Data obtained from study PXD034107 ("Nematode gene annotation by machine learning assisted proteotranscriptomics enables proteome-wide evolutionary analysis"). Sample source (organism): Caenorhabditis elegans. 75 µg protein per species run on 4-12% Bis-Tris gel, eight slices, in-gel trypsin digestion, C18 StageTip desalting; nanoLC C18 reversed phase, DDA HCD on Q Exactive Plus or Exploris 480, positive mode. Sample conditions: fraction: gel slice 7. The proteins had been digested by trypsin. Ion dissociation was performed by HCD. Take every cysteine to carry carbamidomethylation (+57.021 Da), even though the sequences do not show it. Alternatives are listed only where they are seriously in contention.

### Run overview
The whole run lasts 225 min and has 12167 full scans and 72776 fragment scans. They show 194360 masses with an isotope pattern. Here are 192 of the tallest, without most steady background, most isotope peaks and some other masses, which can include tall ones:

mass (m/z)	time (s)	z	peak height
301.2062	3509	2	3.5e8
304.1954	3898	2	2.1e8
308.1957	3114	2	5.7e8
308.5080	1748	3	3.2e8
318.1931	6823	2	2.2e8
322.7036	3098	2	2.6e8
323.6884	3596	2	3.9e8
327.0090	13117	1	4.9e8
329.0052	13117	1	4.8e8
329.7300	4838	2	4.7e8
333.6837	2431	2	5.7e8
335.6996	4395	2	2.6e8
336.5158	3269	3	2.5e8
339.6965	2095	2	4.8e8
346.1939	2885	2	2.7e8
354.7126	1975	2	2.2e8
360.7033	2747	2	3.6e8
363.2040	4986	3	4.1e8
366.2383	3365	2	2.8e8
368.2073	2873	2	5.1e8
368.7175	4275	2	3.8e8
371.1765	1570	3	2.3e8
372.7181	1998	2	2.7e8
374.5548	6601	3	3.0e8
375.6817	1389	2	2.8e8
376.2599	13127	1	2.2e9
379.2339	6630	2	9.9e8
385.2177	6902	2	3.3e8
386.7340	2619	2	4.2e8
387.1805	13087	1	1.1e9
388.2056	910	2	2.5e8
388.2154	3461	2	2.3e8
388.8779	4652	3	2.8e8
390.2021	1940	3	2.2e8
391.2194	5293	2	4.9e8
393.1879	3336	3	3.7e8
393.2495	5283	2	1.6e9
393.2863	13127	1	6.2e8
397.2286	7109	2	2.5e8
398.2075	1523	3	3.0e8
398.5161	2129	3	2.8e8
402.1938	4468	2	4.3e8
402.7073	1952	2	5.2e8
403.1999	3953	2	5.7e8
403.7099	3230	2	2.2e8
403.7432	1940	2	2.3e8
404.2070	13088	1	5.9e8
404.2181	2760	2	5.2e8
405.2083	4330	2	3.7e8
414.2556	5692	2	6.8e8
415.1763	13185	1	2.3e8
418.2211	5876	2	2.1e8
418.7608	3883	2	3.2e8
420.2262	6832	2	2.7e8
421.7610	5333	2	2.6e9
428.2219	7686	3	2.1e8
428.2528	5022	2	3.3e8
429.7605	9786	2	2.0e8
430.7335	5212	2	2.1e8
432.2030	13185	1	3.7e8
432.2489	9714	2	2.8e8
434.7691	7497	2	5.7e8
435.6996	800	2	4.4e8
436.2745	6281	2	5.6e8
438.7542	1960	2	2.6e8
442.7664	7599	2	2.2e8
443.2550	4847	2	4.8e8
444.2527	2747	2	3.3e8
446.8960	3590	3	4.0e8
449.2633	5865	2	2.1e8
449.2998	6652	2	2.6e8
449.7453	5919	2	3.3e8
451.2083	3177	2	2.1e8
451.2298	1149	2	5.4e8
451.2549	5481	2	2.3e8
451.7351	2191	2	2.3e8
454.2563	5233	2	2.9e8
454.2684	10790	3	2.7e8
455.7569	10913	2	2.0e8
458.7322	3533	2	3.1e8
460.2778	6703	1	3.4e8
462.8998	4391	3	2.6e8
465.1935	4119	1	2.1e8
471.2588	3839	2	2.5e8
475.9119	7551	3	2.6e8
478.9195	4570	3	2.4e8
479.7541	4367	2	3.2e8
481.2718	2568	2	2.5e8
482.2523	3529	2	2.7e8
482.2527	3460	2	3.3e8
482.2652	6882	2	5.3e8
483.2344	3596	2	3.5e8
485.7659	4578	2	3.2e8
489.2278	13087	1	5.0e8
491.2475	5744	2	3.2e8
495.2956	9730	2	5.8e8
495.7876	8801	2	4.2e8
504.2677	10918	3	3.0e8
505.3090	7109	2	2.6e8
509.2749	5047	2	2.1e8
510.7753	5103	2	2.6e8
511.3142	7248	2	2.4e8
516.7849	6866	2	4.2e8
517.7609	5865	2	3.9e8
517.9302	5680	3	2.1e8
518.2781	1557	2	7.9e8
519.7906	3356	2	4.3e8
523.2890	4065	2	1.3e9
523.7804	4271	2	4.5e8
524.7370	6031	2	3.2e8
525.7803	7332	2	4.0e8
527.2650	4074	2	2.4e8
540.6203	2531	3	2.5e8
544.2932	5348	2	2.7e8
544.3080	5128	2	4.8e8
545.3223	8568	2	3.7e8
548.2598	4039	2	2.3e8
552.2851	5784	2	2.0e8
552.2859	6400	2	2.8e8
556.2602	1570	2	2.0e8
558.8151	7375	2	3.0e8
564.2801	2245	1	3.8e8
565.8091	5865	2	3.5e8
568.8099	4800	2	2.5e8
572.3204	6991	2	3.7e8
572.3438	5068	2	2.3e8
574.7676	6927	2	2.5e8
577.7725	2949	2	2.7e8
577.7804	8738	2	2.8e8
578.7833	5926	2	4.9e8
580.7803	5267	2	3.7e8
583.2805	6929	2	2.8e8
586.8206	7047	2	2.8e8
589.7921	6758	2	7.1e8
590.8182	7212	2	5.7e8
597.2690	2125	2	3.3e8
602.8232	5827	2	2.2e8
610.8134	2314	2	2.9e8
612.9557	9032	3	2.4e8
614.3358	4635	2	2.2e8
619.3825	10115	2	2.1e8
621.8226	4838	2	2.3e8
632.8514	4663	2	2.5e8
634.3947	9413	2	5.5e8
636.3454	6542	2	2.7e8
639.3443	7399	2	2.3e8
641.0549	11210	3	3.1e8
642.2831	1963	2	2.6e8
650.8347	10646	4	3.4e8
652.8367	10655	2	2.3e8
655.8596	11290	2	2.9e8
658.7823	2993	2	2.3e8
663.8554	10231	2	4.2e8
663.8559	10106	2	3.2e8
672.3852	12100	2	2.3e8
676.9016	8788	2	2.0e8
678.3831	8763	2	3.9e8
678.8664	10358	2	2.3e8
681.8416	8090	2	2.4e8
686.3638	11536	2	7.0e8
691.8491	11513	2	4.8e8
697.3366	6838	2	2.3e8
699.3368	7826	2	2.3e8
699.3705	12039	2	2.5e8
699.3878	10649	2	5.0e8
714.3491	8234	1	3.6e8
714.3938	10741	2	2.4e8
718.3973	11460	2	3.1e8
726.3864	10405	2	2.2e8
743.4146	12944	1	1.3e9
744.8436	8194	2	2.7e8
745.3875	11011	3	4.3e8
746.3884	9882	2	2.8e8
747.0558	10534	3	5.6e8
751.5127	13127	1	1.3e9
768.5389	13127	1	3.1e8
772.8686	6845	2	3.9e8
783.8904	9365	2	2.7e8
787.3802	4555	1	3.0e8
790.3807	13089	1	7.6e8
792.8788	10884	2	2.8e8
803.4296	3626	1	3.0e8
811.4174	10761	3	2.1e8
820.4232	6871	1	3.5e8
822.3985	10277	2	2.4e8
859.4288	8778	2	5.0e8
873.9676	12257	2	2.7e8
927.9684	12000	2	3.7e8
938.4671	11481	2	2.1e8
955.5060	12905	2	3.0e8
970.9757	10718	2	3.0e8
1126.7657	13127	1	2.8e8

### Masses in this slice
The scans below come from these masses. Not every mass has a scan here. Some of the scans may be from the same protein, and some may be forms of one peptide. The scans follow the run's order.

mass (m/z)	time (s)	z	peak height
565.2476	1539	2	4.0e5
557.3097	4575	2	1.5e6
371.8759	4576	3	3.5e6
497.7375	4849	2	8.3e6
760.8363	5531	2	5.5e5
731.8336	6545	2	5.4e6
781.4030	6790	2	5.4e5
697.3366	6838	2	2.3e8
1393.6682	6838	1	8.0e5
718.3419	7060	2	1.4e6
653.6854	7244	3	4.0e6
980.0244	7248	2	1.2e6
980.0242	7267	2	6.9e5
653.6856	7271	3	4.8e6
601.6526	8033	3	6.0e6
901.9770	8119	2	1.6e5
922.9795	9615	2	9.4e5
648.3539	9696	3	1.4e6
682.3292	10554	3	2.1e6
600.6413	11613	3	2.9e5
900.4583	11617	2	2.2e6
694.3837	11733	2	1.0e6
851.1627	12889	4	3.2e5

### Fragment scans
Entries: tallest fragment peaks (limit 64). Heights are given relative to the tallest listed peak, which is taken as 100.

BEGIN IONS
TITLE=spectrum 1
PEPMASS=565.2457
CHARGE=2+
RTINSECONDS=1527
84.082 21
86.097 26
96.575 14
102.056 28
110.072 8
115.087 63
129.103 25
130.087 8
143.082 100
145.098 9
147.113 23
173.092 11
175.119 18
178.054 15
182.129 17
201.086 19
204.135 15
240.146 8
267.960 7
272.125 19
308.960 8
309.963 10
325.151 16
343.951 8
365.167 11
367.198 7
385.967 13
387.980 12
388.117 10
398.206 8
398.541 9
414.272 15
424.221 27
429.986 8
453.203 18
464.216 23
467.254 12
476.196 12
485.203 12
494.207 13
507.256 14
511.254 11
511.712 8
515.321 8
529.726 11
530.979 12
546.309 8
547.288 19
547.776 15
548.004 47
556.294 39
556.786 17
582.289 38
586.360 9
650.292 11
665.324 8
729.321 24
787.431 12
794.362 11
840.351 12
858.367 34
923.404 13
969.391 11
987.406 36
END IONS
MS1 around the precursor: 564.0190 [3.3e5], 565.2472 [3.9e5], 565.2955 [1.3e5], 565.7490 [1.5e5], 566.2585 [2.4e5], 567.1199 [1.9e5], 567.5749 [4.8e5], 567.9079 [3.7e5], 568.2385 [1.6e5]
Interpreted peaks: 84.082 = imm K-NH3, 102.056 = imm E, 115.087 = a_2, 129.103 = y_1-H2O, 130.087 = y_1-NH3, 143.082 = b_2, 147.113 = y_1, 272.125 = b_3, 365.167 = y_7²⁺, 367.198 = y_3, 424.221 = y_4, 485.203 = y_9-H2O²⁺, 494.207 = y_9²⁺, 529.726 = y_10²⁺, 582.289 = y_6, 665.324 = y_7-CH4SO, 729.321 = y_7, 840.351 = y_8-H2O, 858.367 = y_8, 969.391 = y_9-H2O, 987.406 = y_9
Possible peptides:
- AAEEM[+15.9949]SAGGYK	99%
Source protein: Cysteine-rich protein 1 (mlp-1, Q9GP96, Caenorhabditis elegans)

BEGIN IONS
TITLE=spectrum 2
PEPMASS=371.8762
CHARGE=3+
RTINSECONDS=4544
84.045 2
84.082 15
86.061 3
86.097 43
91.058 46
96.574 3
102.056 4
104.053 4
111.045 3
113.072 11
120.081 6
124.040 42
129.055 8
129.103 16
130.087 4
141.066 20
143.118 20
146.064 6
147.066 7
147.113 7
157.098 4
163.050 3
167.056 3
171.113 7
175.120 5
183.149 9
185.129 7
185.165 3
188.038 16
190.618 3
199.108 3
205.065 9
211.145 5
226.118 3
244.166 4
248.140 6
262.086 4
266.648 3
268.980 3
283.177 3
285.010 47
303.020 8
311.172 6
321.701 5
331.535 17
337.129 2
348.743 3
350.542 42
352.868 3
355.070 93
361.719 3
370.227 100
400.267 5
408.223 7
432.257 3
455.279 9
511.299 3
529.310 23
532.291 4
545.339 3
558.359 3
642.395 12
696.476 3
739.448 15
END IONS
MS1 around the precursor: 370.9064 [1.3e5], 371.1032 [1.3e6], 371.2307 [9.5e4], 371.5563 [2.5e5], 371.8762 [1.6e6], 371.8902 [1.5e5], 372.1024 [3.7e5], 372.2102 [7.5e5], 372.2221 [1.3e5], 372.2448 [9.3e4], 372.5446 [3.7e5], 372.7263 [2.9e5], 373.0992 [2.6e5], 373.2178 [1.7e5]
Interpreted peaks: 84.045 = imm E-H2O, 84.082 = imm K-NH3, 86.097 = imm L/I, 102.056 = imm E, 104.053 = imm M, 129.103 = y_1-H2O, 130.087 = y_1-NH3, 141.066 = b_2-CH4SO, 147.113 = y_1, 205.065 = b_2, 244.166 = y_2, 262.086 = b_3, 311.172 = b_4-CH4SO, 321.701 = y_5²⁺, 350.542 = precursor-CH4SO³⁺, 352.868 = y_9³⁺, 370.227 = y_6²⁺, 400.267 = y_3, 408.223 = b_5-CH4SO, 455.279 = y_8²⁺, 511.299 = y_4-H2O, 529.310 = y_4, 642.395 = y_5, 739.448 = y_6
Possible peptides:
- GM[+15.9949]GLPLERPK	99%
Source protein: Probable citrate synthase, mitochondrial (cts-1, P34575, Caenorhabditis elegans)

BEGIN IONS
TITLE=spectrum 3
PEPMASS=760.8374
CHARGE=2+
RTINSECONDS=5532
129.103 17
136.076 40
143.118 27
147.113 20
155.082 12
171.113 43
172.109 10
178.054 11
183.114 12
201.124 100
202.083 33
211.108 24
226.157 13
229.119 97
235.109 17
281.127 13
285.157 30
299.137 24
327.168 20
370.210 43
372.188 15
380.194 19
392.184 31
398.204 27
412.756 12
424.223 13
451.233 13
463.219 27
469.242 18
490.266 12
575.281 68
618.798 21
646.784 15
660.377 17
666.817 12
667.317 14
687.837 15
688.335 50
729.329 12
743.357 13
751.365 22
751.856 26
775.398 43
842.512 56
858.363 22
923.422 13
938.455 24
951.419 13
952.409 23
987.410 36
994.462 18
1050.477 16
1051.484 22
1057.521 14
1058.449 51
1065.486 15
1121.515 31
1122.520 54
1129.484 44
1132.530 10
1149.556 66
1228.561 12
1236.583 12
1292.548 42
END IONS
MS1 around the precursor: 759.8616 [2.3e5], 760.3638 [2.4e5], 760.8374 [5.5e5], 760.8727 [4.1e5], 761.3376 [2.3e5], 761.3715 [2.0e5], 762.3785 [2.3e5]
Against scan 1, the neutral mass is about 391.18 Da heavier. Shared peaks include scan 1's y_1, y_4, y_7, y_8 and y_9.
Interpreted peaks: 129.103 = y_1-H2O, 136.076 = imm Y, 147.113 = y_1, 201.124 = a_2, 211.108 = b_2-H2O, 229.119 = b_2, 392.184 = b_3, 424.223 = y_4, 463.219 = b_4, 646.784 = y_12²⁺, 729.329 = y_7, 858.363 = y_8, 987.410 = y_9, 1058.449 = y_10, 1065.486 = y_11-CH4SO, 1129.484 = y_11, 1292.548 = y_12
Possible peptides:
- [+42.0106]-SVYAAEEM[+15.9949]SAGGYK	80%
Source protein: Cysteine-rich protein 1 (mlp-1, Q9GP96, Caenorhabditis elegans), if the peptide is right

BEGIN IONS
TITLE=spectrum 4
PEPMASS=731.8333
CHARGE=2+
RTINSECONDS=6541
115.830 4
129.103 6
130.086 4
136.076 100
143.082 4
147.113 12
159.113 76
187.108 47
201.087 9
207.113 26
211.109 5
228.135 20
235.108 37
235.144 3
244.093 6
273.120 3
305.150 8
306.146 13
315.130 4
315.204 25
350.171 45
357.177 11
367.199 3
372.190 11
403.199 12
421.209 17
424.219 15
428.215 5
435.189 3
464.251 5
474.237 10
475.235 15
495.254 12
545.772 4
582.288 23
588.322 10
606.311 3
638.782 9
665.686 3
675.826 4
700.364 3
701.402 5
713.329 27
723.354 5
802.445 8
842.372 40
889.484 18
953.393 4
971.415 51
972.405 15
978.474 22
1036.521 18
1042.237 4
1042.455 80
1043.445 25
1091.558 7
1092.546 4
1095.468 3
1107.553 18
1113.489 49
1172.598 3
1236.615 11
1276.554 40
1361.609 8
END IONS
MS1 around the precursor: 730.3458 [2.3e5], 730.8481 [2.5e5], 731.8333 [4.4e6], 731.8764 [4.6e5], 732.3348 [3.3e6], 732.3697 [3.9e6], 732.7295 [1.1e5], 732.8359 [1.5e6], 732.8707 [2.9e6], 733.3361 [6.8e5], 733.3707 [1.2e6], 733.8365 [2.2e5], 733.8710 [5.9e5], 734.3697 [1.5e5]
Against scan 1, the neutral mass is about 333.18 Da heavier. Shared peaks include scan 1's y_1, y_3, y_4 and y_6.
Interpreted peaks: 129.103 = y_1-H2O, 130.086 = y_1-NH3, 136.076 = imm Y, 143.082 = int. AA, 147.113 = y_1, 159.113 = a_2, 187.108 = b_2, 201.087 = int. AE, 207.113 = int. YA-CO, 235.108 = int. YA, 273.120 = int. SAGG, 306.146 = int. YAA, 350.171 = b_3, 367.199 = y_3, 403.199 = b_4-H2O, 421.209 = b_4, 424.219 = y_4, 435.189 = int. YAAE, 474.237 = b_5-H2O, 495.254 = y_5, 582.288 = y_6, 638.782 = y_12²⁺, 713.329 = y_7, 842.372 = y_8, 971.415 = y_9, 1042.455 = y_10, 1113.489 = y_11, 1276.554 = y_12
Possible peptides:
- SVYAAEEMSAGGYK	99%
Source protein: Cysteine-rich protein 1 (mlp-1, Q9GP96, Caenorhabditis elegans)

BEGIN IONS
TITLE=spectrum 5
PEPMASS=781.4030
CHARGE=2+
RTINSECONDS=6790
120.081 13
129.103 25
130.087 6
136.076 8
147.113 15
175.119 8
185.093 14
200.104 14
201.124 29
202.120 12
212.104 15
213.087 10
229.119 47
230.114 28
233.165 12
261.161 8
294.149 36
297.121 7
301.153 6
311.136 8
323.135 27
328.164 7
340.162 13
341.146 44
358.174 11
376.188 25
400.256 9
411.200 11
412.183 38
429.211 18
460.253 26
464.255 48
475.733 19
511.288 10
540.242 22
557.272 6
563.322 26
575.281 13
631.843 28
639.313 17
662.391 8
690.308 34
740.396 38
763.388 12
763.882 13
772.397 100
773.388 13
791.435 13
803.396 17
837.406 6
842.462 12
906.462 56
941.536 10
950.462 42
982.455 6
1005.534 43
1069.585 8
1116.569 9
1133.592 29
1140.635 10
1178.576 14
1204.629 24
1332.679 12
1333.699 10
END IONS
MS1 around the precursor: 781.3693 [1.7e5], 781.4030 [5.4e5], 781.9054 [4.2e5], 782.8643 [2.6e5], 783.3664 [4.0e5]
Interpreted peaks: 129.103 = y_1-H2O, 130.087 = y_1-NH3, 147.113 = y_1, 200.104 = int. QA, 201.124 = int. EV-CO, 202.120 = a_2, 212.104 = b_2-H2O, 213.087 = b_2-NH3, 229.119 = int. EV, 230.114 = b_2, 294.149 = y_2, 301.153 = int. TQA, 328.164 = int. QAQ, 340.162 = b_3-H2O, 341.146 = b_3-NH3, 358.174 = b_3, 400.256 = y_4-CH4SO, 411.200 = b_4-H2O, 412.183 = b_4-NH3, 429.211 = b_4, 464.255 = y_4, 540.242 = b_5-NH3, 557.272 = b_5, 563.322 = y_5, 639.313 = b_6-NH3, 662.391 = y_6, 772.397 = precursor-H2O²⁺, 791.435 = y_7, 842.462 = y_8-CH4SO, 906.462 = y_8, 941.536 = y_9-CH4SO, 982.455 = b_9-NH3, 1005.534 = y_9, 1069.585 = y_10-CH4SO, 1116.569 = y_10-NH3, 1133.592 = y_10, 1140.635 = y_11-CH4SO, 1204.629 = y_11, 1332.679 = y_12
Possible peptides:
- QTQAQVDEVVGIM[+15.9949]K	99%
Source protein: Synaptobrevin-1 (snb-1, O02495, Caenorhabditis elegans)

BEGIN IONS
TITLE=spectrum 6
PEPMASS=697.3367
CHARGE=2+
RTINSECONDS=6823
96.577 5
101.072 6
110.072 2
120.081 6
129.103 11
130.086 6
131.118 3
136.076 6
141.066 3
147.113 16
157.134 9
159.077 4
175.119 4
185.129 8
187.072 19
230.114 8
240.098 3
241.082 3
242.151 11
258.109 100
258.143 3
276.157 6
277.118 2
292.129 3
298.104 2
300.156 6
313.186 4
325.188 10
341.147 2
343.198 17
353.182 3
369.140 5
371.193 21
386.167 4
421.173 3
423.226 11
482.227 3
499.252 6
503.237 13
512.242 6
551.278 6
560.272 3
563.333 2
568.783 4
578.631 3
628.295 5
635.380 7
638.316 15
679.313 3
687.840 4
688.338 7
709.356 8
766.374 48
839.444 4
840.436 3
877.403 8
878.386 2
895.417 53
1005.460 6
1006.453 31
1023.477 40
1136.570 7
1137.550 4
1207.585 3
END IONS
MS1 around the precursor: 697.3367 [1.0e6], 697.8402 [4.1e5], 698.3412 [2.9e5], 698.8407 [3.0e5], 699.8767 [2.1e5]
Interpreted peaks: 101.072 = imm Q, 120.081 = imm F, 129.103 = y_1-H2O, 130.086 = y_1-NH3, 147.113 = y_1, 157.134 = int. AL-CO, 159.077 = a_2, 185.129 = int. AL, 187.072 = b_2, 230.114 = a_3, 240.098 = b_3-H2O, 242.151 = int. LQ, 258.109 = b_3, 258.143 = y_2-H2O, 276.157 = y_2, 277.118 = int. FE, 300.156 = int. DAL, 313.186 = int. ALQ, 343.198 = a_4, 353.182 = b_4-H2O, 371.193 = b_4, 386.167 = int. QEGA, 423.226 = y_3, 482.227 = b_5-NH3, 499.252 = b_5, 503.237 = y_9-H2O²⁺, 512.242 = y_9²⁺, 551.278 = y_4, 560.272 = y_10-NH3²⁺, 568.783 = y_10²⁺, 628.295 = b_6, 638.316 = y_5, 709.356 = y_6, 766.374 = y_7, 877.403 = y_8-H2O, 878.386 = y_8-NH3, 895.417 = y_8, 1005.460 = y_9-H2O, 1006.453 = y_9-NH3, 1023.477 = y_9, 1136.570 = y_10
Possible peptides:
- ADALQEGASQFEK	99%
Source protein: Synaptobrevin-1 (snb-1, O02495, Caenorhabditis elegans)

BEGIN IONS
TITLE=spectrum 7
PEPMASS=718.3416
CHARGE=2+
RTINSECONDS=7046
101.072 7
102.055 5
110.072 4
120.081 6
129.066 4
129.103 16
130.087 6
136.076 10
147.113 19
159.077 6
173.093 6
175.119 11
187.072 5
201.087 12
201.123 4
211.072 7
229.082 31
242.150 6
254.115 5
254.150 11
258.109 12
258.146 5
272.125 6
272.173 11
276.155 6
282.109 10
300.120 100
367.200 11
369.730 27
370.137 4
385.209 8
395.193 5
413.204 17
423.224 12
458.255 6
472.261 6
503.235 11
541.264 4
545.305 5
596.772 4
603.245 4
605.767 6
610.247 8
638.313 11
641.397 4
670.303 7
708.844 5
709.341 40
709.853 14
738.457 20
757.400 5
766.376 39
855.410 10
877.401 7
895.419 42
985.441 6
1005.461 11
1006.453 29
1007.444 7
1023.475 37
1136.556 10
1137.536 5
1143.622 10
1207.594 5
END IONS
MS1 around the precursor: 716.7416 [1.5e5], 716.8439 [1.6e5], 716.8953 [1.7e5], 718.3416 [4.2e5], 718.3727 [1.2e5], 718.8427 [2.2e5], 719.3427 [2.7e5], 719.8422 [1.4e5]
Compared with scan 6, the neutral mass is about 42.01 Da heavier. Recurring here: scan 6's y_2, y_3, y_5, y_6, y_7, y_8, y_9 and y_10. Shifted by that mass: scan 6's b_2 to 229.082, b_3 to 300.120, b_4 to 413.204, b_5 to 541.264, b_6 to 670.303.
Interpreted peaks: 101.072 = imm Q, 102.055 = imm E, 120.081 = imm F, 129.066 = int. GA, 129.103 = y_1-H2O, 130.087 = y_1-NH3, 147.113 = y_1, 159.077 = int. AS, 187.072 = int. DA, 201.087 = a_2, 211.072 = b_2-H2O, 229.082 = b_2, 242.150 = int. LQ, 258.109 = int. QE, 258.146 = y_2-H2O, 272.125 = a_3, 276.155 = y_2, 282.109 = b_3-H2O, 300.120 = b_3, 385.209 = a_4, 395.193 = b_4-H2O, 413.204 = b_4, 423.224 = y_3, 503.235 = y_9-H2O²⁺, 541.264 = b_5, 638.313 = y_5, 670.303 = b_6, 709.341 = y_6, 766.376 = y_7, 877.401 = y_8-H2O, 895.419 = y_8, 1005.461 = y_9-H2O, 1006.453 = y_9-NH3, 1023.475 = y_9, 1136.556 = y_10, 1207.594 = y_11
Possible peptides:
- [+42.0106]-ADALQEGASQFEK	75%
Source protein: Synaptobrevin-1 (snb-1, O02495, Caenorhabditis elegans), if the peptide is right

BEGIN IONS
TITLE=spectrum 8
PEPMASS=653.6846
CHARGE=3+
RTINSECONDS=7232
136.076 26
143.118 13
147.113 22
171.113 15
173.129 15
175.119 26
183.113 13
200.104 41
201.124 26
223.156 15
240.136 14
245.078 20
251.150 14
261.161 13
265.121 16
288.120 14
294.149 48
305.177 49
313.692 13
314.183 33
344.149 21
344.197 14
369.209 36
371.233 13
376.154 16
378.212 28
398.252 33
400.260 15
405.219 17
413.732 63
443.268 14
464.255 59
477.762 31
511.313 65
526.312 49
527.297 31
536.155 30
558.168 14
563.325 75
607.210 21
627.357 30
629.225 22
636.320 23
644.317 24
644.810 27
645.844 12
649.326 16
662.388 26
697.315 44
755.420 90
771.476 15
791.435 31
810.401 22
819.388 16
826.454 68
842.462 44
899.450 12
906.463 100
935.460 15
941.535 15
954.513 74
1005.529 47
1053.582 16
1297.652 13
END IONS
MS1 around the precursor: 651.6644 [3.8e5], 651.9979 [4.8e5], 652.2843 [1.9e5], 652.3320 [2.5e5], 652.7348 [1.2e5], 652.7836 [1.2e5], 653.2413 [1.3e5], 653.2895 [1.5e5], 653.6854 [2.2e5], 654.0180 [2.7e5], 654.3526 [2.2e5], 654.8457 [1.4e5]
Against scan 5, this peptide measures about 397.24 Da heavier. The peaks in common include scan 5's y_1, y_2, y_4, y_5, y_6, y_7, y_8 and y_9. Moved by the same mass: that scan's b_2 to 627.357 (b_5 here), b_3 to 755.420 (b_6 here), b_4 to 826.454 (b_7 here), b_5 to 954.513 (b_8 here).
Interpreted peaks: 143.118 = int. GI-CO, 147.113 = y_1, 171.113 = int. GI, 200.104 = int. QA, 245.078 = int. DE, 294.149 = y_2, 305.177 = b_5-H2O²⁺, 314.183 = b_5²⁺, 369.209 = b_6-H2O²⁺, 378.212 = b_6²⁺, 398.252 = b_3, 405.219 = b_7-NH3²⁺, 413.732 = b_7²⁺, 464.255 = y_4, 477.762 = b_8²⁺, 526.312 = b_4, 527.297 = b_9²⁺, 563.325 = y_5, 627.357 = b_5, 649.326 = b_11²⁺, 662.388 = y_6, 755.420 = b_6, 791.435 = y_7, 826.454 = b_7, 842.462 = y_8-CH4SO, 906.463 = y_8, 941.535 = y_9-CH4SO, 954.513 = b_8, 1005.529 = y_9, 1053.582 = b_9, 1297.652 = b_11
Possible peptides:
- RLQQTQAQVDEVVGIM[+15.9949]K	99%
Source protein: Synaptobrevin-1 (snb-1, O02495, Caenorhabditis elegans)

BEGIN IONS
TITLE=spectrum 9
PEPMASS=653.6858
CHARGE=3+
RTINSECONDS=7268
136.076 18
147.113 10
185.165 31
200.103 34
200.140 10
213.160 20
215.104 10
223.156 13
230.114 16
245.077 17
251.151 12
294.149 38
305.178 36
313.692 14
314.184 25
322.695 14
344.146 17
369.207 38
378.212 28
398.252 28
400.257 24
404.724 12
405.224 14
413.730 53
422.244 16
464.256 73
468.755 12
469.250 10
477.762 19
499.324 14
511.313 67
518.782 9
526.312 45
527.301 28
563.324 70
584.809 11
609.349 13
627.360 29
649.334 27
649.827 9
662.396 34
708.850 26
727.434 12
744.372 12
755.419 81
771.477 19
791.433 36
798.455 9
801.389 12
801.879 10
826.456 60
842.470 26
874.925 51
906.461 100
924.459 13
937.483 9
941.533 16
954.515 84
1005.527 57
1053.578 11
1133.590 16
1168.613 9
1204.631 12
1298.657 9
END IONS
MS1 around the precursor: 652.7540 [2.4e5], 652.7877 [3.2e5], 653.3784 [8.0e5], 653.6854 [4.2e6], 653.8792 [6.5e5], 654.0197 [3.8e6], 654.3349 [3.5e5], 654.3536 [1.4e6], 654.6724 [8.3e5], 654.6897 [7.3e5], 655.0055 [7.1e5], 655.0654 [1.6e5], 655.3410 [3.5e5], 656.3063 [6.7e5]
Same precursor as scan 8. The peaks in common include that scan's y_1, y_2, y_4, y_5, y_6, y_7, y_8 and y_9.
Interpreted peaks: 147.113 = y_1, 200.103 = int. QA, 215.104 = int. VD, 230.114 = int. QT, 245.077 = int. DE, 294.149 = y_2, 305.178 = b_5-H2O²⁺, 314.184 = b_5²⁺, 344.146 = int. VDE, 369.207 = b_6-H2O²⁺, 378.212 = b_6²⁺, 398.252 = b_3, 400.257 = y_4-CH4SO, 404.724 = b_7-H2O²⁺, 413.730 = b_7²⁺, 464.256 = y_4, 468.755 = b_8-H2O²⁺, 469.250 = b_8-NH3²⁺, 477.762 = b_8²⁺, 499.324 = y_5-CH4SO, 518.782 = b_9-NH3²⁺, 526.312 = b_4, 527.301 = b_9²⁺, 563.324 = y_5, 584.809 = b_10²⁺, 609.349 = b_5-H2O, 627.360 = b_5, 649.334 = b_11²⁺, 662.396 = y_6, 727.434 = y_7-CH4SO, 755.419 = b_6, 791.433 = y_7, 798.455 = a_7, 826.456 = b_7, 842.470 = y_8-CH4SO, 906.461 = y_8, 937.483 = b_8-NH3, 941.533 = y_9-CH4SO, 954.515 = b_8, 1005.527 = y_9, 1053.578 = b_9, 1133.590 = y_10, 1168.613 = b_10, 1204.631 = y_11
Possible peptides:
- RLQQTQAQVDEVVGIM[+15.9949]K	99%
Source protein: Synaptobrevin-1 (snb-1, O02495, Caenorhabditis elegans)

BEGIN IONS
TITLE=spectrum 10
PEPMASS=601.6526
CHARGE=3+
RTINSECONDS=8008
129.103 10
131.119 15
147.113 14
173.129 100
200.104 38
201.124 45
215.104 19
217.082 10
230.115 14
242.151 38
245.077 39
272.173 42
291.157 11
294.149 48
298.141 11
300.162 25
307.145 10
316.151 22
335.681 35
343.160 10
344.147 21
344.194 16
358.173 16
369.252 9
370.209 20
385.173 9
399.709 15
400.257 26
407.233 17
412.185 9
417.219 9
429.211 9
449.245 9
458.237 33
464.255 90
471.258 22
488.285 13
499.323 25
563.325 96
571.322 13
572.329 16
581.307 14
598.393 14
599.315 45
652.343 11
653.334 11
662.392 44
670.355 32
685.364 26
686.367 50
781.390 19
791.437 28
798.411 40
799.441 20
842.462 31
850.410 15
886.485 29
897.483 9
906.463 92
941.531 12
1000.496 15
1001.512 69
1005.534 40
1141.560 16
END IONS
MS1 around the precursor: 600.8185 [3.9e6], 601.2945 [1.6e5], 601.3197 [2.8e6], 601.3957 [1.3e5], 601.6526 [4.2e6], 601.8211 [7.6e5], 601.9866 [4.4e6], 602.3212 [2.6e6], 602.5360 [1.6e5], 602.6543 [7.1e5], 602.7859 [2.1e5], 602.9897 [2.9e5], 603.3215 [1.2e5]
Against scan 8, the neutral mass is about 156.10 Da lighter. Shared peaks include that scan's y_1, y_2, y_4, y_5, y_6, y_7, y_8 and y_9. Moved by the same mass: scan 8's b_3 to 242.151 (b_2 here), b_4 to 370.209 (b_3 here), b_5 to 471.258 (b_4 here), b_6 to 599.315 (b_5 here), b_7 to 670.355 (b_6 here).
Interpreted peaks: 129.103 = y_1-H2O, 147.113 = y_1, 200.104 = int. QA, 215.104 = int. VD, 217.082 = int. DE-CO, 230.115 = int. QT, 242.151 = b_2, 245.077 = int. DE, 294.149 = y_2, 343.160 = int. QVD, 344.147 = int. VDE, 358.173 = int. QQT, 369.252 = int. VVGI, 370.209 = b_3, 400.257 = y_4-CH4SO, 407.233 = y_3, 417.219 = int. VGIM[+15.9949], 429.211 = int. QTQA, 464.255 = y_4, 471.258 = b_4, 499.323 = y_5-CH4SO, 563.325 = y_5, 571.322 = a_5, 581.307 = b_5-H2O, 598.393 = y_6-CH4SO, 599.315 = b_5, 652.343 = b_6-H2O, 653.334 = b_6-NH3, 662.392 = y_6, 670.355 = b_6, 791.437 = y_7, 798.411 = b_7, 842.462 = y_8-CH4SO, 897.483 = b_8, 906.463 = y_8, 941.531 = y_9-CH4SO, 1005.534 = y_9, 1141.560 = b_10
Possible peptides:
- LQQTQAQVDEVVGIM[+15.9949]K	99%
Source protein: Synaptobrevin-1 (snb-1, O02495, Caenorhabditis elegans)

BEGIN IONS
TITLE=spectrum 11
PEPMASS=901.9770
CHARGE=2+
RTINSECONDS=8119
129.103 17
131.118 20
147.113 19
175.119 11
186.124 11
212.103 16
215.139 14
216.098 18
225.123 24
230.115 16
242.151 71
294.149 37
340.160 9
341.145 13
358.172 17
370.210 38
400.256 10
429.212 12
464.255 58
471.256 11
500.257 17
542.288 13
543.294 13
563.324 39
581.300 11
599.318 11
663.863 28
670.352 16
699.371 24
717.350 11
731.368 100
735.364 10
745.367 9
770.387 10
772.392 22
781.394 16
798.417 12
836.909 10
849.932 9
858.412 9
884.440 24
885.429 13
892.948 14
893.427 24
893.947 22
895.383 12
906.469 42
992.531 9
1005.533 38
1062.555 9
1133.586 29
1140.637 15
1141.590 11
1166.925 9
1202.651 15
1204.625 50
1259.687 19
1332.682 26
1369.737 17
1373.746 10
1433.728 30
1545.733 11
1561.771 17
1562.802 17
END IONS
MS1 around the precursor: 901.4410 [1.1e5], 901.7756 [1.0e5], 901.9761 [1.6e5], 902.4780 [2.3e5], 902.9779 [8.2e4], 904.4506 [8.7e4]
The same neutral mass as scan 10, in a different charge state, but 2 min later. The peaks in common include that scan's b_6, b_7, y_1, y_2, y_4, y_5, y_8 and y_9.
Interpreted peaks: 129.103 = y_1-H2O, 147.113 = y_1, 212.103 = int. QT-H2O, 225.123 = b_2-NH3, 230.115 = int. QT, 242.151 = b_2, 294.149 = y_2, 340.160 = int. QQT-H2O, 358.172 = int. QQT, 370.210 = b_3, 400.256 = y_4-CH4SO, 429.212 = int. QTQA, 464.255 = y_4, 471.256 = b_4, 563.324 = y_5, 581.300 = b_5-H2O, 599.318 = b_5, 670.352 = b_6, 772.392 = y_14-H2O²⁺, 781.394 = y_14²⁺, 798.417 = b_7, 836.909 = y_15-NH3²⁺, 906.469 = y_8, 1005.533 = y_9, 1133.586 = y_10, 1204.625 = y_11, 1332.682 = y_12, 1369.737 = y_13-CH4SO, 1433.728 = y_13, 1561.771 = y_14
Possible peptides:
- LQQTQAQVDEVVGIM[+15.9949]K	99%
Source protein: Synaptobrevin-1 (snb-1, O02495, Caenorhabditis elegans)

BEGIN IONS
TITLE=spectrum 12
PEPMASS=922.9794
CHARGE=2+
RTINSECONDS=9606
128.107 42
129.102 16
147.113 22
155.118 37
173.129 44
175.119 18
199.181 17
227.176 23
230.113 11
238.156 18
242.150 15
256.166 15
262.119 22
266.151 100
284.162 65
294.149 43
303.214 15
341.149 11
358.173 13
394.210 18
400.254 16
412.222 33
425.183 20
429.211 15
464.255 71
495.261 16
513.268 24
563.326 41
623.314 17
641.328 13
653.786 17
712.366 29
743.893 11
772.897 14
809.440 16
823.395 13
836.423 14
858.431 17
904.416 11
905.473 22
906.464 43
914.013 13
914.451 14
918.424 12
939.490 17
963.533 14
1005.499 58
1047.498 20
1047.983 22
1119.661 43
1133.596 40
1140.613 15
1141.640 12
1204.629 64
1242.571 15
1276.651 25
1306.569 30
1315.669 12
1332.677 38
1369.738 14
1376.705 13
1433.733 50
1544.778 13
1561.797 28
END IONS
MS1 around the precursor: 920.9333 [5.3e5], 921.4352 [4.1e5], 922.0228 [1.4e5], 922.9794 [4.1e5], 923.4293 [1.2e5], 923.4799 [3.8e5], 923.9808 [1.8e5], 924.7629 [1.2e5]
Interpreted peaks: 128.107 = a_1, 129.102 = y_1-H2O, 147.113 = y_1, 230.113 = int. QT, 256.166 = a_2, 266.151 = b_2-H2O, 284.162 = b_2, 294.149 = y_2, 358.173 = int. QQT, 394.210 = b_3-H2O, 400.254 = y_4-CH4SO, 412.222 = b_3, 429.211 = int. QTQA, 464.255 = y_4, 495.261 = b_4-H2O, 513.268 = b_4, 563.326 = y_5, 623.314 = b_5-H2O, 641.328 = b_5, 712.366 = b_6, 823.395 = b_7-NH3, 836.423 = y_15-H2O²⁺, 906.464 = y_8, 939.490 = b_8, 1133.596 = y_10, 1204.629 = y_11, 1315.669 = y_12-NH3, 1332.677 = y_12, 1369.738 = y_13-CH4SO, 1433.733 = y_13, 1544.778 = y_14-NH3, 1561.797 = y_14
Possible peptides:
- [+42.0106]-LQQTQAQVDEVVGIM[+15.9949]K	30%
Source protein: Synaptobrevin-1 (snb-1, O02495, Caenorhabditis elegans), if the peptide is right

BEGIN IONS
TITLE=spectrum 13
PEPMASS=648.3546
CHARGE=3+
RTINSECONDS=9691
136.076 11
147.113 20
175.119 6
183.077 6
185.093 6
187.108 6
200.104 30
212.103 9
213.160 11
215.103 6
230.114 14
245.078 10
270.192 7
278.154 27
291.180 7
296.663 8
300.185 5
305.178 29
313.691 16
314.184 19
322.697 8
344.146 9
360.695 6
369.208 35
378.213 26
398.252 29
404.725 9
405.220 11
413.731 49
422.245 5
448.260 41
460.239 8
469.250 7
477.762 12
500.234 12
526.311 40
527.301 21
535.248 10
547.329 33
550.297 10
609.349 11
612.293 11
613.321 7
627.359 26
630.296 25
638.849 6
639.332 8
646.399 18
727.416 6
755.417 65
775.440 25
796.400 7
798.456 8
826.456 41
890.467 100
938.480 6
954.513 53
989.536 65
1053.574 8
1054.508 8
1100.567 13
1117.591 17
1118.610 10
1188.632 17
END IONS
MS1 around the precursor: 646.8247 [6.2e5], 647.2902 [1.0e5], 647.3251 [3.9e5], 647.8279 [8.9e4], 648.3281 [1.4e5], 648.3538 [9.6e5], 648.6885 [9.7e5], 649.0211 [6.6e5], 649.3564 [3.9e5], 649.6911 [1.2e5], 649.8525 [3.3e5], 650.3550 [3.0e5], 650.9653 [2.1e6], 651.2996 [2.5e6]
Relative to scan 8, the neutral mass is about 15.99 Da lighter. The peaks in common include that scan's b_6, b_6²⁺, b_7, b_7²⁺, b_8, b_8²⁺, b_9 and y_1. Shifted by that mass: that scan's y_2 to 278.154, y_4 to 448.260, y_5 to 547.329, y_6 to 646.399, y_7 to 775.440.
Interpreted peaks: 147.113 = y_1, 187.108 = int. VD-CO, 200.104 = int. QA, 212.103 = int. QT-H2O, 215.103 = int. VD, 230.114 = int. QT, 245.078 = int. DE, 270.192 = b_2, 278.154 = y_2, 305.178 = b_5-H2O²⁺, 314.184 = b_5²⁺, 344.146 = int. VDE, 369.208 = b_6-H2O²⁺, 378.213 = b_6²⁺, 398.252 = b_3, 404.725 = b_7-H2O²⁺, 405.220 = b_7-NH3²⁺, 413.731 = b_7²⁺, 448.260 = y_4, 469.250 = b_8-NH3²⁺, 477.762 = b_8²⁺, 526.311 = b_4, 547.329 = y_5, 550.297 = y_10-H2O²⁺, 609.349 = b_5-H2O, 627.359 = b_5, 646.399 = y_6, 755.417 = b_6, 775.440 = y_7, 798.456 = a_7, 826.456 = b_7, 890.467 = y_8, 954.513 = b_8, 989.536 = y_9, 1053.574 = b_9, 1100.567 = y_10-NH3, 1117.591 = y_10, 1188.632 = y_11
Possible peptides:
- RLQQTQAQVDEVVGIMK	99%
Source protein: Synaptobrevin-1 (snb-1, O02495, Caenorhabditis elegans)

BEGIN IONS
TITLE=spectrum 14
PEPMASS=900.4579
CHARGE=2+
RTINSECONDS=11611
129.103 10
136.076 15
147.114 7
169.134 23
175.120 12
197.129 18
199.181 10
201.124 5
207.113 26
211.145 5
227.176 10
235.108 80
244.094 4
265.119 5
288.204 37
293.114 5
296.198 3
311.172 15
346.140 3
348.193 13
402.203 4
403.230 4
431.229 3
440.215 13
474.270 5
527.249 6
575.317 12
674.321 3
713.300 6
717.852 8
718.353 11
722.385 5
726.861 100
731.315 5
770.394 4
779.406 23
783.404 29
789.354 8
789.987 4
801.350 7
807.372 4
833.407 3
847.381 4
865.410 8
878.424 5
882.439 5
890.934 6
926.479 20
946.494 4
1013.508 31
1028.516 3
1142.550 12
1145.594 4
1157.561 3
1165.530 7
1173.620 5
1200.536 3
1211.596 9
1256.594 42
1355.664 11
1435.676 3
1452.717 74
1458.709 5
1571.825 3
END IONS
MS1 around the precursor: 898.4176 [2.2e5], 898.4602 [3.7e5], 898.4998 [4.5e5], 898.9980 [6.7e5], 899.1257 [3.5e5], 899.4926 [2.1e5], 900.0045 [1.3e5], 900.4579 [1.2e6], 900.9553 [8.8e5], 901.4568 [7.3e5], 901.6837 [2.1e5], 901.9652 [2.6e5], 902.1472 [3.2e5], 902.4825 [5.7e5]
Interpreted peaks: 136.076 = imm Y, 169.134 = int. PV-CO, 175.120 = y_1, 197.129 = int. PV, 207.113 = a_2, 211.145 = int. LP, 235.108 = b_2, 244.094 = int. NE, 288.204 = y_2, 311.172 = int. PVN, 348.193 = b_3, 403.230 = y_3, 440.215 = int. PVNE, 474.270 = y_4, 527.249 = int. PVNES, 575.317 = y_5, 674.321 = int. PVNESF, 717.852 = y_13-H2O²⁺, 718.353 = y_13-NH3²⁺, 722.385 = y_6, 726.861 = y_13²⁺, 779.406 = y_7, 783.404 = y_14²⁺, 926.479 = y_8, 1013.508 = y_9, 1142.550 = y_10, 1256.594 = y_11, 1355.664 = y_12, 1452.717 = y_13
Possible peptides:
- AYLPVNESFGFTADLR	99%
Source protein: Elongation factor 2 (eef-2, P29691, Caenorhabditis elegans)

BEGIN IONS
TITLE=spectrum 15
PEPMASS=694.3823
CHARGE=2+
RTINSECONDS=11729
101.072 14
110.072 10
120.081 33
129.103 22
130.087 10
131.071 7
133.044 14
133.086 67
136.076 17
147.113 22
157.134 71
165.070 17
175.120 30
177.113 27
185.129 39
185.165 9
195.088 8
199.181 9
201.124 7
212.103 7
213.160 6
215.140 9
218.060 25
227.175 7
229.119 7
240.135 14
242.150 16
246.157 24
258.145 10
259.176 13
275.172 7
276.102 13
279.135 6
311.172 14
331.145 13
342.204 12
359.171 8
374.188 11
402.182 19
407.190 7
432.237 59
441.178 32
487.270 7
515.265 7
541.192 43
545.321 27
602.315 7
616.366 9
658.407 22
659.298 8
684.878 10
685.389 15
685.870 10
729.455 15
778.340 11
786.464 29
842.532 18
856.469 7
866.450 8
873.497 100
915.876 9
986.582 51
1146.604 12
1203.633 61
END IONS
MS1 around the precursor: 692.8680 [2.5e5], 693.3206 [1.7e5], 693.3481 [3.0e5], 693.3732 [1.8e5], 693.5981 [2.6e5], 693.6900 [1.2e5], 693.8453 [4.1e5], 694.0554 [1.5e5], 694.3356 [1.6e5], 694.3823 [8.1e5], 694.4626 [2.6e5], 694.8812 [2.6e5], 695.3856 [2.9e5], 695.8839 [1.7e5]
Interpreted peaks: 101.072 = imm Q, 133.044 = imm C(cam), 157.134 = a_2, 175.120 = y_1, 185.129 = b_2, 199.181 = int. LI-CO, 201.124 = int. LS, 218.060 = int. GC, 227.175 = int. LI, 242.150 = b_3, 246.157 = y_2, 331.145 = int. LGC, 374.188 = a_4, 402.182 = b_4, 432.237 = y_3, 487.270 = a_5, 515.265 = b_5, 545.321 = y_4, 602.315 = y_10²⁺, 658.407 = y_5, 685.870 = precursor-NH3²⁺, 786.464 = y_6, 856.469 = y_7-NH3, 873.497 = y_7, 986.582 = y_8, 1146.604 = y_9, 1203.633 = y_10
Possible peptides:
- ALGCLSQLIWAR	99%
Source protein: Probable citrate synthase, mitochondrial (cts-1, P34575, Caenorhabditis elegans)

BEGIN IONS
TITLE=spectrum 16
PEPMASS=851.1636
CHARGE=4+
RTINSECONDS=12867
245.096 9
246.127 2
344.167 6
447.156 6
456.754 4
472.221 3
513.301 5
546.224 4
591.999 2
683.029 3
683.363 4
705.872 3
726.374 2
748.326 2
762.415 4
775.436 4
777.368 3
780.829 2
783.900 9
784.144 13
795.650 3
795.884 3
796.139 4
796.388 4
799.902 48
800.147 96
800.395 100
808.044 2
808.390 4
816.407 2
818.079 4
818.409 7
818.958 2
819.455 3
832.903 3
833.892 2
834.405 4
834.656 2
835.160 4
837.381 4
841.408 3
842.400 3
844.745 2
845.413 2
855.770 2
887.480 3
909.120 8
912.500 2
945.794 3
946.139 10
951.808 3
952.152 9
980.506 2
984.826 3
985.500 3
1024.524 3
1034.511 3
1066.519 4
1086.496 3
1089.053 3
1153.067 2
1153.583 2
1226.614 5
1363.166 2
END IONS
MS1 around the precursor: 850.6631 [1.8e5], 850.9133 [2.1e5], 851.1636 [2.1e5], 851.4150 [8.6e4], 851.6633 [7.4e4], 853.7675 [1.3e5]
Interpreted peaks: 447.156 = b_4, 456.754 = y_7²⁺, 513.301 = y_8²⁺, 546.224 = b_5, 591.999 = y_16³⁺, 683.029 = y_19³⁺, 683.363 = y_19³⁺+i, 705.872 = y_13²⁺, 762.415 = y_14²⁺, 775.436 = y_6, 818.079 = y_22³⁺, 818.409 = y_22³⁺+i, 818.958 = y_15²⁺, 819.455 = y_15²⁺+i, 834.405 = precursor-CH4SO⁴⁺, 834.656 = precursor-CH4SO⁴⁺+i, 855.770 = y_23³⁺, 887.480 = y_16²⁺, 909.120 = y_24³⁺, 912.500 = y_7, 951.808 = y_25³⁺, 980.506 = y_18²⁺, 984.826 = y_26³⁺, 1153.067 = y_21²⁺, 1226.614 = y_22²⁺, 1363.166 = y_24²⁺
Possible peptides:
- SDPM[+15.9949]VQCIFEESGEHIIAGAGELHLEICLK at M+3	98%
Source protein: Elongation factor 2 (eef-2, P29691, Caenorhabditis elegans)

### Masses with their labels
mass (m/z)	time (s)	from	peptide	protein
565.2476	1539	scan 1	AAEEM[+15.9949]SAGGYK	mlp-1
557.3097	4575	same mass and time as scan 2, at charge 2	GM[+15.9949]GLPLERPK	cts-1
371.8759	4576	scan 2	GM[+15.9949]GLPLERPK	cts-1
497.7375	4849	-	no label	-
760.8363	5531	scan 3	[+42.0106]-SVYAAEEM[+15.9949]SAGGYK (uncertain)	mlp-1, if the peptide is right
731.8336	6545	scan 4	SVYAAEEMSAGGYK	mlp-1
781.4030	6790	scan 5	QTQAQVDEVVGIM[+15.9949]K	snb-1
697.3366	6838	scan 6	ADALQEGASQFEK	snb-1
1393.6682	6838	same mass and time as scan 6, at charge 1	ADALQEGASQFEK	snb-1
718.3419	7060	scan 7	[+42.0106]-ADALQEGASQFEK (uncertain)	snb-1, if the peptide is right
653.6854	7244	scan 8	RLQQTQAQVDEVVGIM[+15.9949]K	snb-1
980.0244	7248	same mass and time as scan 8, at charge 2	RLQQTQAQVDEVVGIM[+15.9949]K	snb-1
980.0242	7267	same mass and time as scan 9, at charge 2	RLQQTQAQVDEVVGIM[+15.9949]K	snb-1
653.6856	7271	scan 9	RLQQTQAQVDEVVGIM[+15.9949]K	snb-1
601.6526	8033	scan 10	LQQTQAQVDEVVGIM[+15.9949]K	snb-1
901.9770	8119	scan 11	LQQTQAQVDEVVGIM[+15.9949]K	snb-1
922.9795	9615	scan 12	[+42.0106]-LQQTQAQVDEVVGIM[+15.9949]K (only a guess)	snb-1, if the peptide is right
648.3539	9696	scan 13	RLQQTQAQVDEVVGIMK	snb-1
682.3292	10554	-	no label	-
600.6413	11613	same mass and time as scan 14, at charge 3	AYLPVNESFGFTADLR	eef-2
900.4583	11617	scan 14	AYLPVNESFGFTADLR	eef-2
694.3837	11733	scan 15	ALGCLSQLIWAR	cts-1
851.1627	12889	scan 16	SDPM[+15.9949]VQCIFEESGEHIIAGAGELHLEICLK at M+3	eef-2

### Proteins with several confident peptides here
- Scans 1 and 4: 2 peptides of Cysteine-rich protein 1 (mlp-1, Q9GP96, Caenorhabditis elegans). These scans cover residues 17-30 of its 115 residues. Scan 3 may belong here too.
- Scans 2 and 15: 2 peptides of Probable citrate synthase, mitochondrial (cts-1, P34575, Caenorhabditis elegans). These scans cover residues 431-452 of its 468 residues.
- Scans 5, 6, 8, 9, 10, 11 and 13: 4 peptides of Synaptobrevin-1 (snb-1, O02495, Caenorhabditis elegans). These scans cover residues 23-39 and 59-71 of its 109 residues. Scans 7 and 12 may belong here too.
- Scans 14 and 16: 2 peptides of Elongation factor 2 (eef-2, P29691, Caenorhabditis elegans). These scans cover residues 524-553 and 780-795 of its 852 residues.